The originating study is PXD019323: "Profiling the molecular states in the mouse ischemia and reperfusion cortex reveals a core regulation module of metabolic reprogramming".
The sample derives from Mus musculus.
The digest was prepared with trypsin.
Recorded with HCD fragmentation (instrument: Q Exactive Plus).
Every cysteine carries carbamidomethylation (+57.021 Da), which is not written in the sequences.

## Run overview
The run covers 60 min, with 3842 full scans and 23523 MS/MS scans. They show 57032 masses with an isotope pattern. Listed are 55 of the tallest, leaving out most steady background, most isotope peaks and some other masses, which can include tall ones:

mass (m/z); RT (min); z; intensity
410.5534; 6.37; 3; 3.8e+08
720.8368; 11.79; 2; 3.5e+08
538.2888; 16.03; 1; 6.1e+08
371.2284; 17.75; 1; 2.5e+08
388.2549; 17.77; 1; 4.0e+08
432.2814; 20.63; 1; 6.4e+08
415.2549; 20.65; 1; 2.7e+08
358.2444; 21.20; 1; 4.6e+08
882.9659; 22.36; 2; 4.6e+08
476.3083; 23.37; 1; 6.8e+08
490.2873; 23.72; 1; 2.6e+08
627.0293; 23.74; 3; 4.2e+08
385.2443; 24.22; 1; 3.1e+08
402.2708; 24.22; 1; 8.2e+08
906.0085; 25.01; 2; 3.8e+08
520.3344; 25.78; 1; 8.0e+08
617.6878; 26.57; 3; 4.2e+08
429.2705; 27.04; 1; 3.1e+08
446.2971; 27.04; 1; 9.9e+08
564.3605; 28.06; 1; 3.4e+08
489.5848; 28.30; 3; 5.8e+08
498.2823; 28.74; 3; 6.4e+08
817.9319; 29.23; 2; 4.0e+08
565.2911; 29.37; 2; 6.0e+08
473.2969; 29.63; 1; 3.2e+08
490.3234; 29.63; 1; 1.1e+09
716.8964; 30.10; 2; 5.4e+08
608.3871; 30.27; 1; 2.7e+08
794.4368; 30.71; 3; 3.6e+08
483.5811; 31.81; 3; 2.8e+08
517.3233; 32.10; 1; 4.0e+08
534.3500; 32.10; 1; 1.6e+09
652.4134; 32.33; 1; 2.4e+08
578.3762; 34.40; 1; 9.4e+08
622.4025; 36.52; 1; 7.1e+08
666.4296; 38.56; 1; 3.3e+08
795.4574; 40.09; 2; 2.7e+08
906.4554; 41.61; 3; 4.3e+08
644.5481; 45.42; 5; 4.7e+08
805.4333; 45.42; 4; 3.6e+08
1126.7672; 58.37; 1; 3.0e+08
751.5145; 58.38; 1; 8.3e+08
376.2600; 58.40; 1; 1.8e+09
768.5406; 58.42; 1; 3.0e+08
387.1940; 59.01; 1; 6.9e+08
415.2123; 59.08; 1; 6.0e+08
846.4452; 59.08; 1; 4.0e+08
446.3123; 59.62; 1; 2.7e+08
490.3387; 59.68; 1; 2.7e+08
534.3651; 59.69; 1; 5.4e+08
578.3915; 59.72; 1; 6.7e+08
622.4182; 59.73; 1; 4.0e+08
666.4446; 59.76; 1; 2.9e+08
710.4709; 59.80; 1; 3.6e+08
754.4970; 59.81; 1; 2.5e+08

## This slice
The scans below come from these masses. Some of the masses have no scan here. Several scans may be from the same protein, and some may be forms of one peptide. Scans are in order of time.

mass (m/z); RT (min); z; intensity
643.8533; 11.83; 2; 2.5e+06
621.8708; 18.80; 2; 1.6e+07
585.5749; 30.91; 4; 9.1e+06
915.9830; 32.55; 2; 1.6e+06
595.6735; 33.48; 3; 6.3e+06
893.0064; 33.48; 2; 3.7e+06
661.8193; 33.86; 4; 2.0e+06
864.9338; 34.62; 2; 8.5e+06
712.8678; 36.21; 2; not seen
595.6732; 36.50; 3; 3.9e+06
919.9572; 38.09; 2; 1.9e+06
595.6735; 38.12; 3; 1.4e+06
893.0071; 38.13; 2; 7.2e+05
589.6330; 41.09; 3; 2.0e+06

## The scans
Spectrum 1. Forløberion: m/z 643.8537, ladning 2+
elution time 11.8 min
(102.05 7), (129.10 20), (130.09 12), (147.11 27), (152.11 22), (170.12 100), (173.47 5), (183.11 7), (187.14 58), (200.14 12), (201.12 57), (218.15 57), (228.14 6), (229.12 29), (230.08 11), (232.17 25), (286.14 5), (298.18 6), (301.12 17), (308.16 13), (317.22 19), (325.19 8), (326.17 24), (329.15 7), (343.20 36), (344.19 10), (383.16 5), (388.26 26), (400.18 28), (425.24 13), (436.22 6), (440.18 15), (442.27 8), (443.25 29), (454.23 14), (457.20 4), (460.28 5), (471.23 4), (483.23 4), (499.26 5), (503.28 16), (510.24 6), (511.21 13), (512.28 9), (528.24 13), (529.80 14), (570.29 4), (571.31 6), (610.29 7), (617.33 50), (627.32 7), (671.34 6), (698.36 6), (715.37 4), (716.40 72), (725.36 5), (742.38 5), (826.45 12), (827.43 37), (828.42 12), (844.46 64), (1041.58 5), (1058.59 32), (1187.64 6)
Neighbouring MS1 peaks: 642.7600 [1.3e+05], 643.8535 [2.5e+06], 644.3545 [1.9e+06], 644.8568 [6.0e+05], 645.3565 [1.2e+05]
Call: VEK(hib)QVNDAVAK - fairly confident, 90%
Source protein: Succinate-semialdehyde dehydrogenase, mitochondrial (Aldh5a1, Q8BWF0)
Marked peaks:
| m/z | ion |
|---|---|
| 147.11 | y1 +K |
| 218.15 | y2 +A |
| 317.22 | y3 +V |
| 388.26 | y4 +A |
| 503.28 | y5 +D |
| 617.33 | y6 +N |
| 716.40 | y7 +V |
| 844.46 | y8 +Q |
| 1058.59 | y9 +K(hib) |
| 529.80 | y9 2+ |
| 229.12 | b2 +VE |
| 443.25 | b3 +K(hib) |
| 571.31 | b4 +Q |
| 129.10 | y1-H2O |
| 130.09 | y1-NH3 |
| 200.14 | y2-H2O |
| 826.45 | y8-H2O |
| 827.43 | y8-NH3 |
| 425.24 | b3-H2O |
| 201.12 | a2 |
| 228.14 | int QV |
| 230.08 | int ND |
| 286.14 | int DAV |
| 301.12 | int NDA |
| 329.15 | int VND |
| 343.20 | int K(hib)Q |
| 400.18 | int VNDA |
| 457.20 | int QVND |
| 102.05 | imm(E) |

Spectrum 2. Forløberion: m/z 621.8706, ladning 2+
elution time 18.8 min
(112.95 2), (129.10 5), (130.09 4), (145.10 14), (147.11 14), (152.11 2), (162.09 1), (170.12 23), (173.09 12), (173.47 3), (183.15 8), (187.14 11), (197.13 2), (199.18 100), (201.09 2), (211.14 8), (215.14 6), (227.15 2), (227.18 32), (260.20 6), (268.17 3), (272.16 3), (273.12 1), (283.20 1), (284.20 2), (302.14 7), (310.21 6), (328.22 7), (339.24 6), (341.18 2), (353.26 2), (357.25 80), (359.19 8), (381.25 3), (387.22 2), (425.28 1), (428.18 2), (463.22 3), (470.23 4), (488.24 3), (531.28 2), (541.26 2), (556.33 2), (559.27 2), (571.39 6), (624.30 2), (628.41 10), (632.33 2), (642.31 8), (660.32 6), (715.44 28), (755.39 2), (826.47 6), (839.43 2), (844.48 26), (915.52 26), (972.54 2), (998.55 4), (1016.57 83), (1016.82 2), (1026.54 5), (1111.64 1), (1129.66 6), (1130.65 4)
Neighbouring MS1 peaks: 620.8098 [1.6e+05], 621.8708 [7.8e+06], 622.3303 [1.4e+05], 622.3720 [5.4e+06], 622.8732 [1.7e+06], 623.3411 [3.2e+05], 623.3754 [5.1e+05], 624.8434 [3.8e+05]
Call: IITAESGK(hib)PLK - fairly confident, 90%
Source protein: Succinate-semialdehyde dehydrogenase, mitochondrial (Aldh5a1, Q8BWF0)
Marked peaks:
| m/z | ion |
|---|---|
| 147.11 | y1 +K |
| 260.20 | y2 +L |
| 357.25 | y3 +P |
| 571.39 | y4 +K(hib) |
| 628.41 | y5 +G |
| 715.44 | y6 +S |
| 844.48 | y7 +E |
| 915.52 | y8 +A |
| 1016.57 | y9 +T |
| 1129.66 | y10 +I |
| 227.18 | b2 +II |
| 328.22 | b3 +T |
| 129.10 | y1-H2O |
| 130.09 | y1-NH3 |
| 339.24 | y3-H2O |
| 826.47 | y7-H2O |
| 998.55 | y9-H2O |
| 1111.64 | y10-H2O |
| 556.33 | y10-H2O 2+ |
| 310.21 | b3-H2O |
| 381.25 | b4-H2O |
| 199.18 | a2 |
| 145.10 | int TA-CO |
| 173.09 | int TA |
| 183.15 | int PL-CO |
| 187.14 | int IT-CO |
| 197.13 | int IT-H2O |
| 201.09 | int AE |
| 211.14 | int PL |
| 215.14 | int IT |
| 272.16 | int GK(hib) |
| 302.14 | int TAE |
| 341.18 | int SGK(hib)-H2O |
| 359.19 | int SGK(hib) |
| 425.28 | int K(hib)PL |
| 488.24 | int ESGK(hib) |

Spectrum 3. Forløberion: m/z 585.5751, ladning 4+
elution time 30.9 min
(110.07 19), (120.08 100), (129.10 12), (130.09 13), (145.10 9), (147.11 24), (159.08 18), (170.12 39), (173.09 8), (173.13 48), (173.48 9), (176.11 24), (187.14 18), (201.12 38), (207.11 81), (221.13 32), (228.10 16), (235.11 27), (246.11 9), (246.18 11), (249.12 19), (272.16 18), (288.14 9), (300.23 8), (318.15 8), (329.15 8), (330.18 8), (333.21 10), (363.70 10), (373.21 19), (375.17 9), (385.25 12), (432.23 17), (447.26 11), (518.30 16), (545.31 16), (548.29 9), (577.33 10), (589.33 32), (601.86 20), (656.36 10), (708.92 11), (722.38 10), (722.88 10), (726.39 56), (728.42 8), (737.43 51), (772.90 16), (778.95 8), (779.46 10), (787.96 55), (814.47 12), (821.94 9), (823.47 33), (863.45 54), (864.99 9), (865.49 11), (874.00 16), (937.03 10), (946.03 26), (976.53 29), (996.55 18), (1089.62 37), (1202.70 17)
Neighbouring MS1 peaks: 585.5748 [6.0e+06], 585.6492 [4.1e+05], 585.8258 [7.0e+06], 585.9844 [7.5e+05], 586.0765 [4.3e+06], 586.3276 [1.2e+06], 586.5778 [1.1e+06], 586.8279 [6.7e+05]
Call: ISFTGSTATGK(hib)ILLHHAANSVK - fairly confident, 90%
Source protein: Succinate-semialdehyde dehydrogenase, mitochondrial (Aldh5a1, Q8BWF0)
Marked peaks:
| m/z | ion |
|---|---|
| 147.11 | y1 +K |
| 246.18 | y2 +V |
| 333.21 | y3 +S |
| 447.26 | y4 +N |
| 518.30 | y5 +A |
| 589.33 | y6 +A |
| 726.39 | y7 +H |
| 363.70 | y7 2+ |
| 863.45 | y8 +H |
| 432.23 | y8 2+ |
| 976.53 | y9 +L |
| 1089.62 | y10 +L |
| 545.31 | y10 2+ |
| 1202.70 | y11 +I |
| 601.86 | y11 2+ |
| 708.92 | y12 2+ +K(hib) |
| 737.43 | y13 2+ +G |
| 787.96 | y14 2+ +T |
| 823.47 | y15 2+ +A |
| 874.00 | y16 2+ +T |
| 946.03 | y18 2+ +GS |
| 996.55 | y19 2+ +T |
| 201.12 | b2 +IS |
| 129.10 | y1-H2O |
| 130.09 | y1-NH3 |
| 728.42 | y13-H2O 2+ |
| 778.95 | y14-H2O 2+ |
| 814.47 | y15-H2O 2+ |
| 864.99 | y16-H2O 2+ |
| 865.49 | y16-NH3 2+ |
| 937.03 | y18-H2O 2+ |
| 330.18 | b3-H2O |
| 173.13 | a2 |
| 145.10 | int TA-CO |
| 159.08 | int TG |
| 173.09 | int TA |
| 207.11 | int SF-CO |
| 221.13 | int FT-CO |
| 228.10 | int TGS-H2O |
| 235.11 | int SF |
| 246.11 | int TGS |
| 249.12 | int FT |
| 272.16 | int GK(hib) |
| 373.21 | int TGK(hib) |
| 385.25 | int GK(hib)I |
| 110.07 | imm(H) |
| 120.08 | imm(F) |

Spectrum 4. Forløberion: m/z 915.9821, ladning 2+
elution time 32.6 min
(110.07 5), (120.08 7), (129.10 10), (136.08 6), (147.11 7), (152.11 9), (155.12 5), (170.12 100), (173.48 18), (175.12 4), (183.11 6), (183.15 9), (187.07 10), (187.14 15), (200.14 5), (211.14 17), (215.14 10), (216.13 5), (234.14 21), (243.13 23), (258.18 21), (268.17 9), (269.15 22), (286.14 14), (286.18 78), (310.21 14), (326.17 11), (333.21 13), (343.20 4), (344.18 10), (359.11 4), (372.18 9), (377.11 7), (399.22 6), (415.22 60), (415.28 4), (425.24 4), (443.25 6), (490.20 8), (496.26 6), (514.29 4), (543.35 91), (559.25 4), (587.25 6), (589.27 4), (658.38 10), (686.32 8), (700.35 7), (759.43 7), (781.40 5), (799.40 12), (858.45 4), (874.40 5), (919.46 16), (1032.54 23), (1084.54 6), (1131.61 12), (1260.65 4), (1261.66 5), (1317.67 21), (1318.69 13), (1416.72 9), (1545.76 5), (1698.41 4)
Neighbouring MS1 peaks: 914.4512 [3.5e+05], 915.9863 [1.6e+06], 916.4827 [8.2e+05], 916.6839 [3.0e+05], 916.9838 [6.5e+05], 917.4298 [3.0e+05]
Call: AK(hib)EVGEVLCTDPLVSK - fairly confident, 90%
Source protein: Succinate-semialdehyde dehydrogenase, mitochondrial (Aldh5a1, Q8BWF0)
Marked peaks:
| m/z | ion |
|---|---|
| 147.11 | y1 +K |
| 234.14 | y2 +S |
| 333.21 | y3 +V |
| 543.35 | y5 +PL |
| 658.38 | y6 +D |
| 759.43 | y7 +T |
| 919.46 | y8 +C |
| 1032.54 | y9 +L |
| 1131.61 | y10 +V |
| 1260.65 | y11 +E |
| 1317.67 | y12 +G |
| 1416.72 | y13 +V |
| 1545.76 | y14 +E |
| 286.18 | b2 +AK(hib) |
| 415.22 | b3 +E |
| 514.29 | b4 +V |
| 700.35 | b6 +GE |
| 799.40 | b14 2+ |
| 129.10 | y1-H2O |
| 216.13 | y2-H2O |
| 268.17 | b2-H2O |
| 269.15 | b2-NH3 |
| 781.40 | b7-H2O |
| 258.18 | a2 |
| 183.15 | int PL-CO |
| 187.07 | int GE |
| 211.14 | int PL |
| 286.14 | int EVG |
| 310.21 | int PLV |
| 326.17 | int DPL |
| 344.18 | int K(hib)E |
| 359.11 | int CTD-H2O |
| 377.11 | int CTD |
| 399.22 | int GEVL |
| 425.24 | int DPLV |
| 443.25 | int K(hib)EV |
| 490.20 | int LCTD |
| 1261.66 | y11 M+1 |

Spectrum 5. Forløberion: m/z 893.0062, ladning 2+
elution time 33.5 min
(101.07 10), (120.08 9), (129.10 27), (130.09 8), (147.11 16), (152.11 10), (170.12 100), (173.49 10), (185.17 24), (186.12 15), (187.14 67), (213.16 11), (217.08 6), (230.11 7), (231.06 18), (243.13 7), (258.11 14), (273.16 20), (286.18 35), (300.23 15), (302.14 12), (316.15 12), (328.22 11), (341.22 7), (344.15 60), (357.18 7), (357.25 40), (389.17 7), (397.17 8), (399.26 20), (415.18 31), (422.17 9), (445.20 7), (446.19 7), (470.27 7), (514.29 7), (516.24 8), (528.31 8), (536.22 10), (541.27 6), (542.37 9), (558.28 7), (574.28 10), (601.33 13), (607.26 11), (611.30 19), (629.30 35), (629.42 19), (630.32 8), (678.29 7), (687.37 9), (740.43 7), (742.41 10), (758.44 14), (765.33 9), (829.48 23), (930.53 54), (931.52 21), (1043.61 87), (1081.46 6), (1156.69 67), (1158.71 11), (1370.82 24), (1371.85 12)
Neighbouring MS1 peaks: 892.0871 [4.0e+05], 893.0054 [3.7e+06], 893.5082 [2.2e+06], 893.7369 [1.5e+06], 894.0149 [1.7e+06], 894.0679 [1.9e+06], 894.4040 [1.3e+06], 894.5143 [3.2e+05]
Call: DDLAK(hib)IITAESGKPLK - fairly confident, 90%
Source protein: Succinate-semialdehyde dehydrogenase, mitochondrial (Aldh5a1, Q8BWF0)
Marked peaks:
| m/z | ion |
|---|---|
| 147.11 | y1 +K |
| 357.25 | y3 +PL |
| 542.37 | y5 +GK |
| 758.44 | y7 +ES |
| 829.48 | y8 +A |
| 930.53 | y9 +T |
| 1043.61 | y10 +I |
| 1156.69 | y11 +I |
| 1370.82 | y12 +K(hib) |
| 231.06 | b2 +DD |
| 344.15 | b3 +L |
| 415.18 | b4 +A |
| 629.30 | b5 +K(hib) |
| 742.41 | b6 +I |
| 514.29 | b9 2+ +ITA |
| 129.10 | y1-H2O |
| 130.09 | y1-NH3 |
| 740.43 | y7-H2O |
| 397.17 | b4-H2O |
| 611.30 | b5-H2O |
| 316.15 | a3 |
| 186.12 | int GK |
| 217.08 | int ES |
| 273.16 | int SGK |
| 286.18 | int AK(hib) |
| 300.23 | int K(hib)I-CO |
| 302.14 | int TAE |
| 328.22 | int K(hib)I |
| 389.17 | int TAES |
| 399.26 | int LAK(hib) |

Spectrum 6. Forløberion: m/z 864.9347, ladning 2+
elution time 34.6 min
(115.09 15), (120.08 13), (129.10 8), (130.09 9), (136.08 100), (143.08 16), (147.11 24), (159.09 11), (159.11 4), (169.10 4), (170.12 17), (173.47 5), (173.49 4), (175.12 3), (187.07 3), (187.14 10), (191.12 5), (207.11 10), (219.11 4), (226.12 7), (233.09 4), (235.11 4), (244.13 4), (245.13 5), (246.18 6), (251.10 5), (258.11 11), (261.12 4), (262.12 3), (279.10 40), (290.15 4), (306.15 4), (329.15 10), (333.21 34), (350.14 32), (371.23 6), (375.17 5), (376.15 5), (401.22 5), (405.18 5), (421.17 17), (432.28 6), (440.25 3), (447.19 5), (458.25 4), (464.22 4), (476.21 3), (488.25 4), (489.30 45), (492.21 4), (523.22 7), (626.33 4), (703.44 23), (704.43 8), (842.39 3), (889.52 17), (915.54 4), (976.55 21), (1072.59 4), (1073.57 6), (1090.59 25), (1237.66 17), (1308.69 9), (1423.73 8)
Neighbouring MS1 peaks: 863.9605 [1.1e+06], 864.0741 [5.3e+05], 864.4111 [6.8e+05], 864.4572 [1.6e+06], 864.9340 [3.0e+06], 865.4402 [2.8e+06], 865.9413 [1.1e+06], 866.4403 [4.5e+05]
Call: AAYDAFNSWK(hib)GVSVK - fairly confident, 90%
Source protein: Succinate-semialdehyde dehydrogenase, mitochondrial (Aldh5a1, Q8BWF0)
Marked peaks:
| m/z | ion |
|---|---|
| 147.11 | y1 +K |
| 246.18 | y2 +V |
| 333.21 | y3 +S |
| 432.28 | y4 +V |
| 489.30 | y5 +G |
| 703.44 | y6 +K(hib) |
| 889.52 | y7 +W |
| 976.55 | y8 +S |
| 1090.59 | y9 +N |
| 1237.66 | y10 +F |
| 1308.69 | y11 +A |
| 1423.73 | y12 +D |
| 143.08 | b2 +AA |
| 306.15 | b3 +Y |
| 421.17 | b4 +D |
| 492.21 | b5 +A |
| 129.10 | y1-H2O |
| 130.09 | y1-NH3 |
| 1072.59 | y9-H2O |
| 1073.57 | y9-NH3 |
| 115.09 | a2 |
| 464.22 | a5 |
| 187.07 | int DA |
| 191.12 | int AF-CO |
| 207.11 | int AY-CO |
| 219.11 | int AF |
| 226.12 | int GVS-H2O |
| 235.11 | int AY |
| 244.13 | int GVS |
| 251.10 | int YD-CO |
| 262.12 | int FN |
| 279.10 | int YD |
| 350.14 | int AYD |
| 371.23 | int K(hib)GV |
| 401.22 | int WK(hib) |
| 488.25 | int SWK(hib) |
| 120.08 | imm(F) |
| 136.08 | imm(Y) |
| 159.09 | imm(W) |

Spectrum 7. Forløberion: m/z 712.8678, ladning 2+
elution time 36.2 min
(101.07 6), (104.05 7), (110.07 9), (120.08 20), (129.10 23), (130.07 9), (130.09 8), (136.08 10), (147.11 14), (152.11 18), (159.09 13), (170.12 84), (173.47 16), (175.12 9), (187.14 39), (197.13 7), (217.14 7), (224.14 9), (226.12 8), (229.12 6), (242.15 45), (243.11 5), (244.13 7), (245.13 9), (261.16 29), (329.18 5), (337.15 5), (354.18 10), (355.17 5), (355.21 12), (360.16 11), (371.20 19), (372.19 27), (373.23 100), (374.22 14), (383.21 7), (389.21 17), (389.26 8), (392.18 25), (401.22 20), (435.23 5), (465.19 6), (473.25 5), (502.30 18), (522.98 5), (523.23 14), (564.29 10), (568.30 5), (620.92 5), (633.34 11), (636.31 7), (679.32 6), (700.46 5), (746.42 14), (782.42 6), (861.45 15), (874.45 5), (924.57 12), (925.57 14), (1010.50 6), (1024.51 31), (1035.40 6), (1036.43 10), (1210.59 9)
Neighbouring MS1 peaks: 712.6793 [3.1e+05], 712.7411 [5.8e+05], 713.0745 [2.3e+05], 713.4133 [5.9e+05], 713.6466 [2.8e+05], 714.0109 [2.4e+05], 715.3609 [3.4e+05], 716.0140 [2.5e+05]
Call: K(hib)WYDLMIQNK - fairly confident, 90%
Source protein: Succinate-semialdehyde dehydrogenase, mitochondrial (Aldh5a1, Q8BWF0)
Marked peaks:
| m/z | ion |
|---|---|
| 147.11 | y1 +K |
| 261.16 | y2 +N |
| 502.30 | y4 +IQ |
| 633.34 | y5 +M |
| 746.42 | y6 +L |
| 861.45 | y7 +D |
| 1024.51 | y8 +Y |
| 1210.59 | y9 +W |
| 401.22 | b2 +K(hib)W |
| 564.29 | b3 +Y |
| 129.10 | y1-H2O |
| 130.09 | y1-NH3 |
| 244.13 | y2-NH3 |
| 371.20 | y3-H2O |
| 372.19 | y3-NH3 |
| 383.21 | b2-H2O |
| 187.14 | a1 |
| 373.23 | a2 |
| 217.14 | int LM-CO |
| 229.12 | int DL |
| 242.15 | int IQ |
| 243.11 | int QN |
| 245.13 | int LM |
| 360.16 | int DLM |
| 392.18 | int YDL |
| 101.07 | imm(Q) |
| 104.05 | imm(M) |
| 136.08 | imm(Y) |
| 159.09 | imm(W) |

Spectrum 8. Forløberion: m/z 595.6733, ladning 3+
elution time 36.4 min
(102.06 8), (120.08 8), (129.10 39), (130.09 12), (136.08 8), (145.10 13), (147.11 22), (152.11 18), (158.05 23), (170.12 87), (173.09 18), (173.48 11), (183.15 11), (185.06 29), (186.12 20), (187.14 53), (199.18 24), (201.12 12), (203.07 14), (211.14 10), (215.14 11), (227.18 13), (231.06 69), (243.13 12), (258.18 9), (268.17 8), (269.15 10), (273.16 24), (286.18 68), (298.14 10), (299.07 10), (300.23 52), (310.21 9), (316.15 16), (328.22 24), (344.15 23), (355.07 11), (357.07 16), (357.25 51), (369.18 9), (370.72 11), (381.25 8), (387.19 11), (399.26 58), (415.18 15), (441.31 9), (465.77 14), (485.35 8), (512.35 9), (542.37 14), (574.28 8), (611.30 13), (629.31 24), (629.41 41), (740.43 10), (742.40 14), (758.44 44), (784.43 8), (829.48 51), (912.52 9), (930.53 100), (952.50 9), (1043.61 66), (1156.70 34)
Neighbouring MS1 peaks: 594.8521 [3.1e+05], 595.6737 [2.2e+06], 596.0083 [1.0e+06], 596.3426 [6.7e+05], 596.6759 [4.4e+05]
The same neutral mass as scan 5, in a different charge state, but 3 min later. Recurring here: that scan's y1, y3, y5, y7, y8, y9, y10 and y11.
Call: DDLAK(hib)IITAESGKPLK - fairly confident, 90%
Source protein: Succinate-semialdehyde dehydrogenase, mitochondrial (Aldh5a1, Q8BWF0)
Marked peaks:
| m/z | ion |
|---|---|
| 147.11 | y1 +K |
| 357.25 | y3 +PL |
| 485.35 | y4 +K |
| 542.37 | y5 +G |
| 758.44 | y7 +ES |
| 829.48 | y8 +A |
| 930.53 | y9 +T |
| 465.77 | y9 2+ |
| 1043.61 | y10 +I |
| 1156.70 | y11 +I |
| 231.06 | b2 +DD |
| 344.15 | b3 +L |
| 629.31 | b5 +AK(hib) |
| 742.40 | b6 +I |
| 129.10 | y1-H2O |
| 130.09 | y1-NH3 |
| 740.43 | y7-H2O |
| 370.72 | y7-H2O 2+ |
| 912.52 | y9-H2O |
| 203.07 | a2 |
| 316.15 | a3 |
| 145.10 | int TA-CO |
| 173.09 | int TA |
| 183.15 | int PL-CO |
| 186.12 | int GK |
| 187.14 | int IT-CO |
| 199.18 | int II-CO |
| 211.14 | int PL |
| 215.14 | int IT |
| 227.18 | int II |
| 258.18 | int AK(hib)-CO |
| 273.16 | int SGK |
| 286.18 | int AK(hib) |
| 300.23 | int K(hib)I-CO |
| 328.22 | int K(hib)I |
| 399.26 | int LAK(hib) |
| 441.31 | int K(hib)II |
| 512.35 | int LAK(hib)I |
| 102.06 | imm(E) |

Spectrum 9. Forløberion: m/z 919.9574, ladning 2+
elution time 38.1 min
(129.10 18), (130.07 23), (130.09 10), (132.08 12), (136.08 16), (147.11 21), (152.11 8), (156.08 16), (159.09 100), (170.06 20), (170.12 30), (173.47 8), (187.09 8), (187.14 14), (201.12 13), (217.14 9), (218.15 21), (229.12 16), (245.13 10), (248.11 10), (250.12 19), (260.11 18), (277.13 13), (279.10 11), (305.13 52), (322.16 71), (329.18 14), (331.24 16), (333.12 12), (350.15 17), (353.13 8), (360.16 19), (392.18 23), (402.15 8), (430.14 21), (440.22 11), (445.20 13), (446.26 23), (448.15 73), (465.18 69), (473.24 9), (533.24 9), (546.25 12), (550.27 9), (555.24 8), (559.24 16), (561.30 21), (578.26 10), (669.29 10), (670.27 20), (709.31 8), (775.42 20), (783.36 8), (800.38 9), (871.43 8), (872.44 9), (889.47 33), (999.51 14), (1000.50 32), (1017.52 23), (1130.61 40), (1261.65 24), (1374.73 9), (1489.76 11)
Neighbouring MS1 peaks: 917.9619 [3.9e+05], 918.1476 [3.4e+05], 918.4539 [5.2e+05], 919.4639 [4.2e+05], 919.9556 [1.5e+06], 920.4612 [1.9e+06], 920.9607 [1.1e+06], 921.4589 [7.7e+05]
Call: WYDLMIQNK(hib)DDLAK - fairly confident, 90%
Source protein: Succinate-semialdehyde dehydrogenase, mitochondrial (Aldh5a1, Q8BWF0)
Marked peaks:
| m/z | ion |
|---|---|
| 147.11 | y1 +K |
| 218.15 | y2 +A |
| 331.24 | y3 +L |
| 446.26 | y4 +D |
| 775.42 | y6 +K(hib)D |
| 889.47 | y7 +N |
| 1017.52 | y8 +Q |
| 1130.61 | y9 +I |
| 1261.65 | y10 +M |
| 1374.73 | y11 +L |
| 1489.76 | y12 +D |
| 350.15 | b2 +WY |
| 465.18 | b3 +D |
| 578.26 | b4 +L |
| 709.31 | b5 +M |
| 129.10 | y1-H2O |
| 130.09 | y1-NH3 |
| 201.12 | y2-NH3 |
| 872.44 | y7-NH3 |
| 999.51 | y8-H2O |
| 1000.50 | y8-NH3 |
| 322.16 | a2 |
| 550.27 | a4 |
| 217.14 | int LM-CO |
| 229.12 | int DL |
| 245.13 | int LM |
| 279.10 | int YD |
| 329.18 | int NK(hib) |
| 392.18 | int YDL |
| 445.20 | int K(hib)DD |
| 473.24 | int DLMI |
| 559.24 | int NK(hib)DD |
| 136.08 | imm(Y) |
| 159.09 | imm(W) |

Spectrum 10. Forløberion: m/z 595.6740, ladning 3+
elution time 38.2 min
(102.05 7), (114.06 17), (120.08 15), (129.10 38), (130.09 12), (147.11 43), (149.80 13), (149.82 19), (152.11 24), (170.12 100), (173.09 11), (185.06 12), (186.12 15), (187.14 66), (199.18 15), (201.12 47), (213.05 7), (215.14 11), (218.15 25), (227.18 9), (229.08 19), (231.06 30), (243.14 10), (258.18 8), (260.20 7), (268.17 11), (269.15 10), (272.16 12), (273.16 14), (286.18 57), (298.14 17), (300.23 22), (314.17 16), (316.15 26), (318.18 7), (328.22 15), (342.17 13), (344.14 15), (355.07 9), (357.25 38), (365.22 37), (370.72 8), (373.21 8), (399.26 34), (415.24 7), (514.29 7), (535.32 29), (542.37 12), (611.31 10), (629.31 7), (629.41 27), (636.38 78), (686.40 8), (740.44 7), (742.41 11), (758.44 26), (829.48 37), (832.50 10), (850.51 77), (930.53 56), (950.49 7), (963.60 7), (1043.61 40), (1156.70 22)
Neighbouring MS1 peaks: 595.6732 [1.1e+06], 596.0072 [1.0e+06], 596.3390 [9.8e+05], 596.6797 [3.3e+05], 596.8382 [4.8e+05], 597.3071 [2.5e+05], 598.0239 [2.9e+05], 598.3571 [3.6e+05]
The same precursor as scan 8, but 2 min later. Recurring here: that scan's y1, y3, y5, y7, y8, y9, y10 and y11.
Call: DDLAK(hib)IITAESGKPLK - fairly confident, 90%
Source protein: Succinate-semialdehyde dehydrogenase, mitochondrial (Aldh5a1, Q8BWF0)
Marked peaks:
| m/z | ion |
|---|---|
| 147.11 | y1 +K |
| 260.20 | y2 +L |
| 357.25 | y3 +P |
| 542.37 | y5 +GK |
| 758.44 | y7 +ES |
| 829.48 | y8 +A |
| 415.24 | y8 2+ |
| 930.53 | y9 +T |
| 1043.61 | y10 +I |
| 1156.70 | y11 +I |
| 231.06 | b2 +DD |
| 344.14 | b3 +L |
| 629.31 | b5 +AK(hib) |
| 742.41 | b6 +I |
| 514.29 | b9 2+ +ITA |
| 129.10 | y1-H2O |
| 130.09 | y1-NH3 |
| 740.44 | y7-H2O |
| 370.72 | y7-H2O 2+ |
| 213.05 | b2-H2O |
| 611.31 | b5-H2O |
| 316.15 | a3 |
| 268.17 | int ITA-H2O |
| 273.16 | int SGK |
| 286.18 | int ITA |
| 328.22 | int IIT |
| 399.26 | int LAK(hib) |
| 102.05 | imm(E) |

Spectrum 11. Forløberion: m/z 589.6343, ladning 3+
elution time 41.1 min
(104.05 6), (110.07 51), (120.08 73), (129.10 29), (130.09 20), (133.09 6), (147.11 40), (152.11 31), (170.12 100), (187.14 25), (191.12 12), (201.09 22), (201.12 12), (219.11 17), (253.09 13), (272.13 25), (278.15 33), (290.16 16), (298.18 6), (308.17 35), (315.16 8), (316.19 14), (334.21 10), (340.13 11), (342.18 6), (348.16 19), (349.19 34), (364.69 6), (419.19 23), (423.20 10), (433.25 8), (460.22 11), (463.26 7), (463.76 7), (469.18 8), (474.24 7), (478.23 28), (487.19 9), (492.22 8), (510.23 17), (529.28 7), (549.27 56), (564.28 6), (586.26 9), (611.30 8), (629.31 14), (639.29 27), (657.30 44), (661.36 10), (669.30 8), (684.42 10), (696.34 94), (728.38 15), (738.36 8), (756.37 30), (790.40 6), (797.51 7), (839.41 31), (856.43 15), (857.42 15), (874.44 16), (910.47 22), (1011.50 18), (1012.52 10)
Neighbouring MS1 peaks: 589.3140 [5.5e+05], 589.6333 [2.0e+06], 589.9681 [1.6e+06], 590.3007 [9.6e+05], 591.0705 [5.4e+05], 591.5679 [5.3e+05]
Call: GIHDSFVTK(hib)FAEAMK - fairly confident, 90%
Source protein: Succinate-semialdehyde dehydrogenase, mitochondrial (Aldh5a1, Q8BWF0)
Marked peaks:
| m/z | ion |
|---|---|
| 147.11 | y1 +K |
| 278.15 | y2 +M |
| 349.19 | y3 +A |
| 478.23 | y4 +E |
| 549.27 | y5 +A |
| 696.34 | y6 +F |
| 910.47 | y7 +K(hib) |
| 308.17 | b3 +GIH |
| 423.20 | b4 +D |
| 510.23 | b5 +S |
| 657.30 | b6 +F |
| 756.37 | b7 +V |
| 857.42 | b8 +T |
| 129.10 | y1-H2O |
| 130.09 | y1-NH3 |
| 460.22 | y4-H2O |
| 290.16 | b3-H2O |
| 492.22 | b5-H2O |
| 639.29 | b6-H2O |
| 738.36 | b7-H2O |
| 839.41 | b8-H2O |
| 629.31 | a6 |
| 728.38 | a7 |
| 191.12 | int FA-CO |
| 201.09 | int AE |
| 201.12 | int VT |
| 219.11 | int FA |
| 253.09 | int HD |
| 272.13 | int AEA |
| 298.18 | int TK(hib)-H2O |
| 316.19 | int TK(hib) |
| 340.13 | int HDS |
| 348.16 | int FAE |
| 419.19 | int FAEA |
| 463.26 | int TK(hib)F |
| 487.19 | int HDSF |
| 104.05 | imm(M) |
| 110.07 | imm(H) |
| 120.08 | imm(F) |

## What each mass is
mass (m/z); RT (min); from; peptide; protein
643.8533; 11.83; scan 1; VEK(hib)QVNDAVAK; Aldh5a1
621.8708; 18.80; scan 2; IITAESGK(hib)PLK; Aldh5a1
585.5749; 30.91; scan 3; ISFTGSTATGK(hib)ILLHHAANSVK; Aldh5a1
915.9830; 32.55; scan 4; AK(hib)EVGEVLCTDPLVSK; Aldh5a1
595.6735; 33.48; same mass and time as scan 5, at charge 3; DDLAK(hib)IITAESGKPLK; Aldh5a1
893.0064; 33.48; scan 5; DDLAK(hib)IITAESGKPLK; Aldh5a1
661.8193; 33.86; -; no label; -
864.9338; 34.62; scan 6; AAYDAFNSWK(hib)GVSVK; Aldh5a1
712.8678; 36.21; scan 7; K(hib)WYDLMIQNK; Aldh5a1
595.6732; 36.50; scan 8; DDLAK(hib)IITAESGKPLK; Aldh5a1
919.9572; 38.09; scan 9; WYDLMIQNK(hib)DDLAK; Aldh5a1
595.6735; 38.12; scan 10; DDLAK(hib)IITAESGKPLK; Aldh5a1
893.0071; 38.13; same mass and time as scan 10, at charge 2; DDLAK(hib)IITAESGKPLK; Aldh5a1
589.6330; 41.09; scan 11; GIHDSFVTK(hib)FAEAMK; Aldh5a1

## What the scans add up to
- Scans 1, 2, 3, 4, 5, 6, 7, 8, 9, 10 and 11: 9 peptides of Succinate-semialdehyde dehydrogenase, mitochondrial (Aldh5a1, Q8BWF0). These scans cover residues 92-106, 114-139, 252-289, 339-353 and 380-390 of its 523 residues.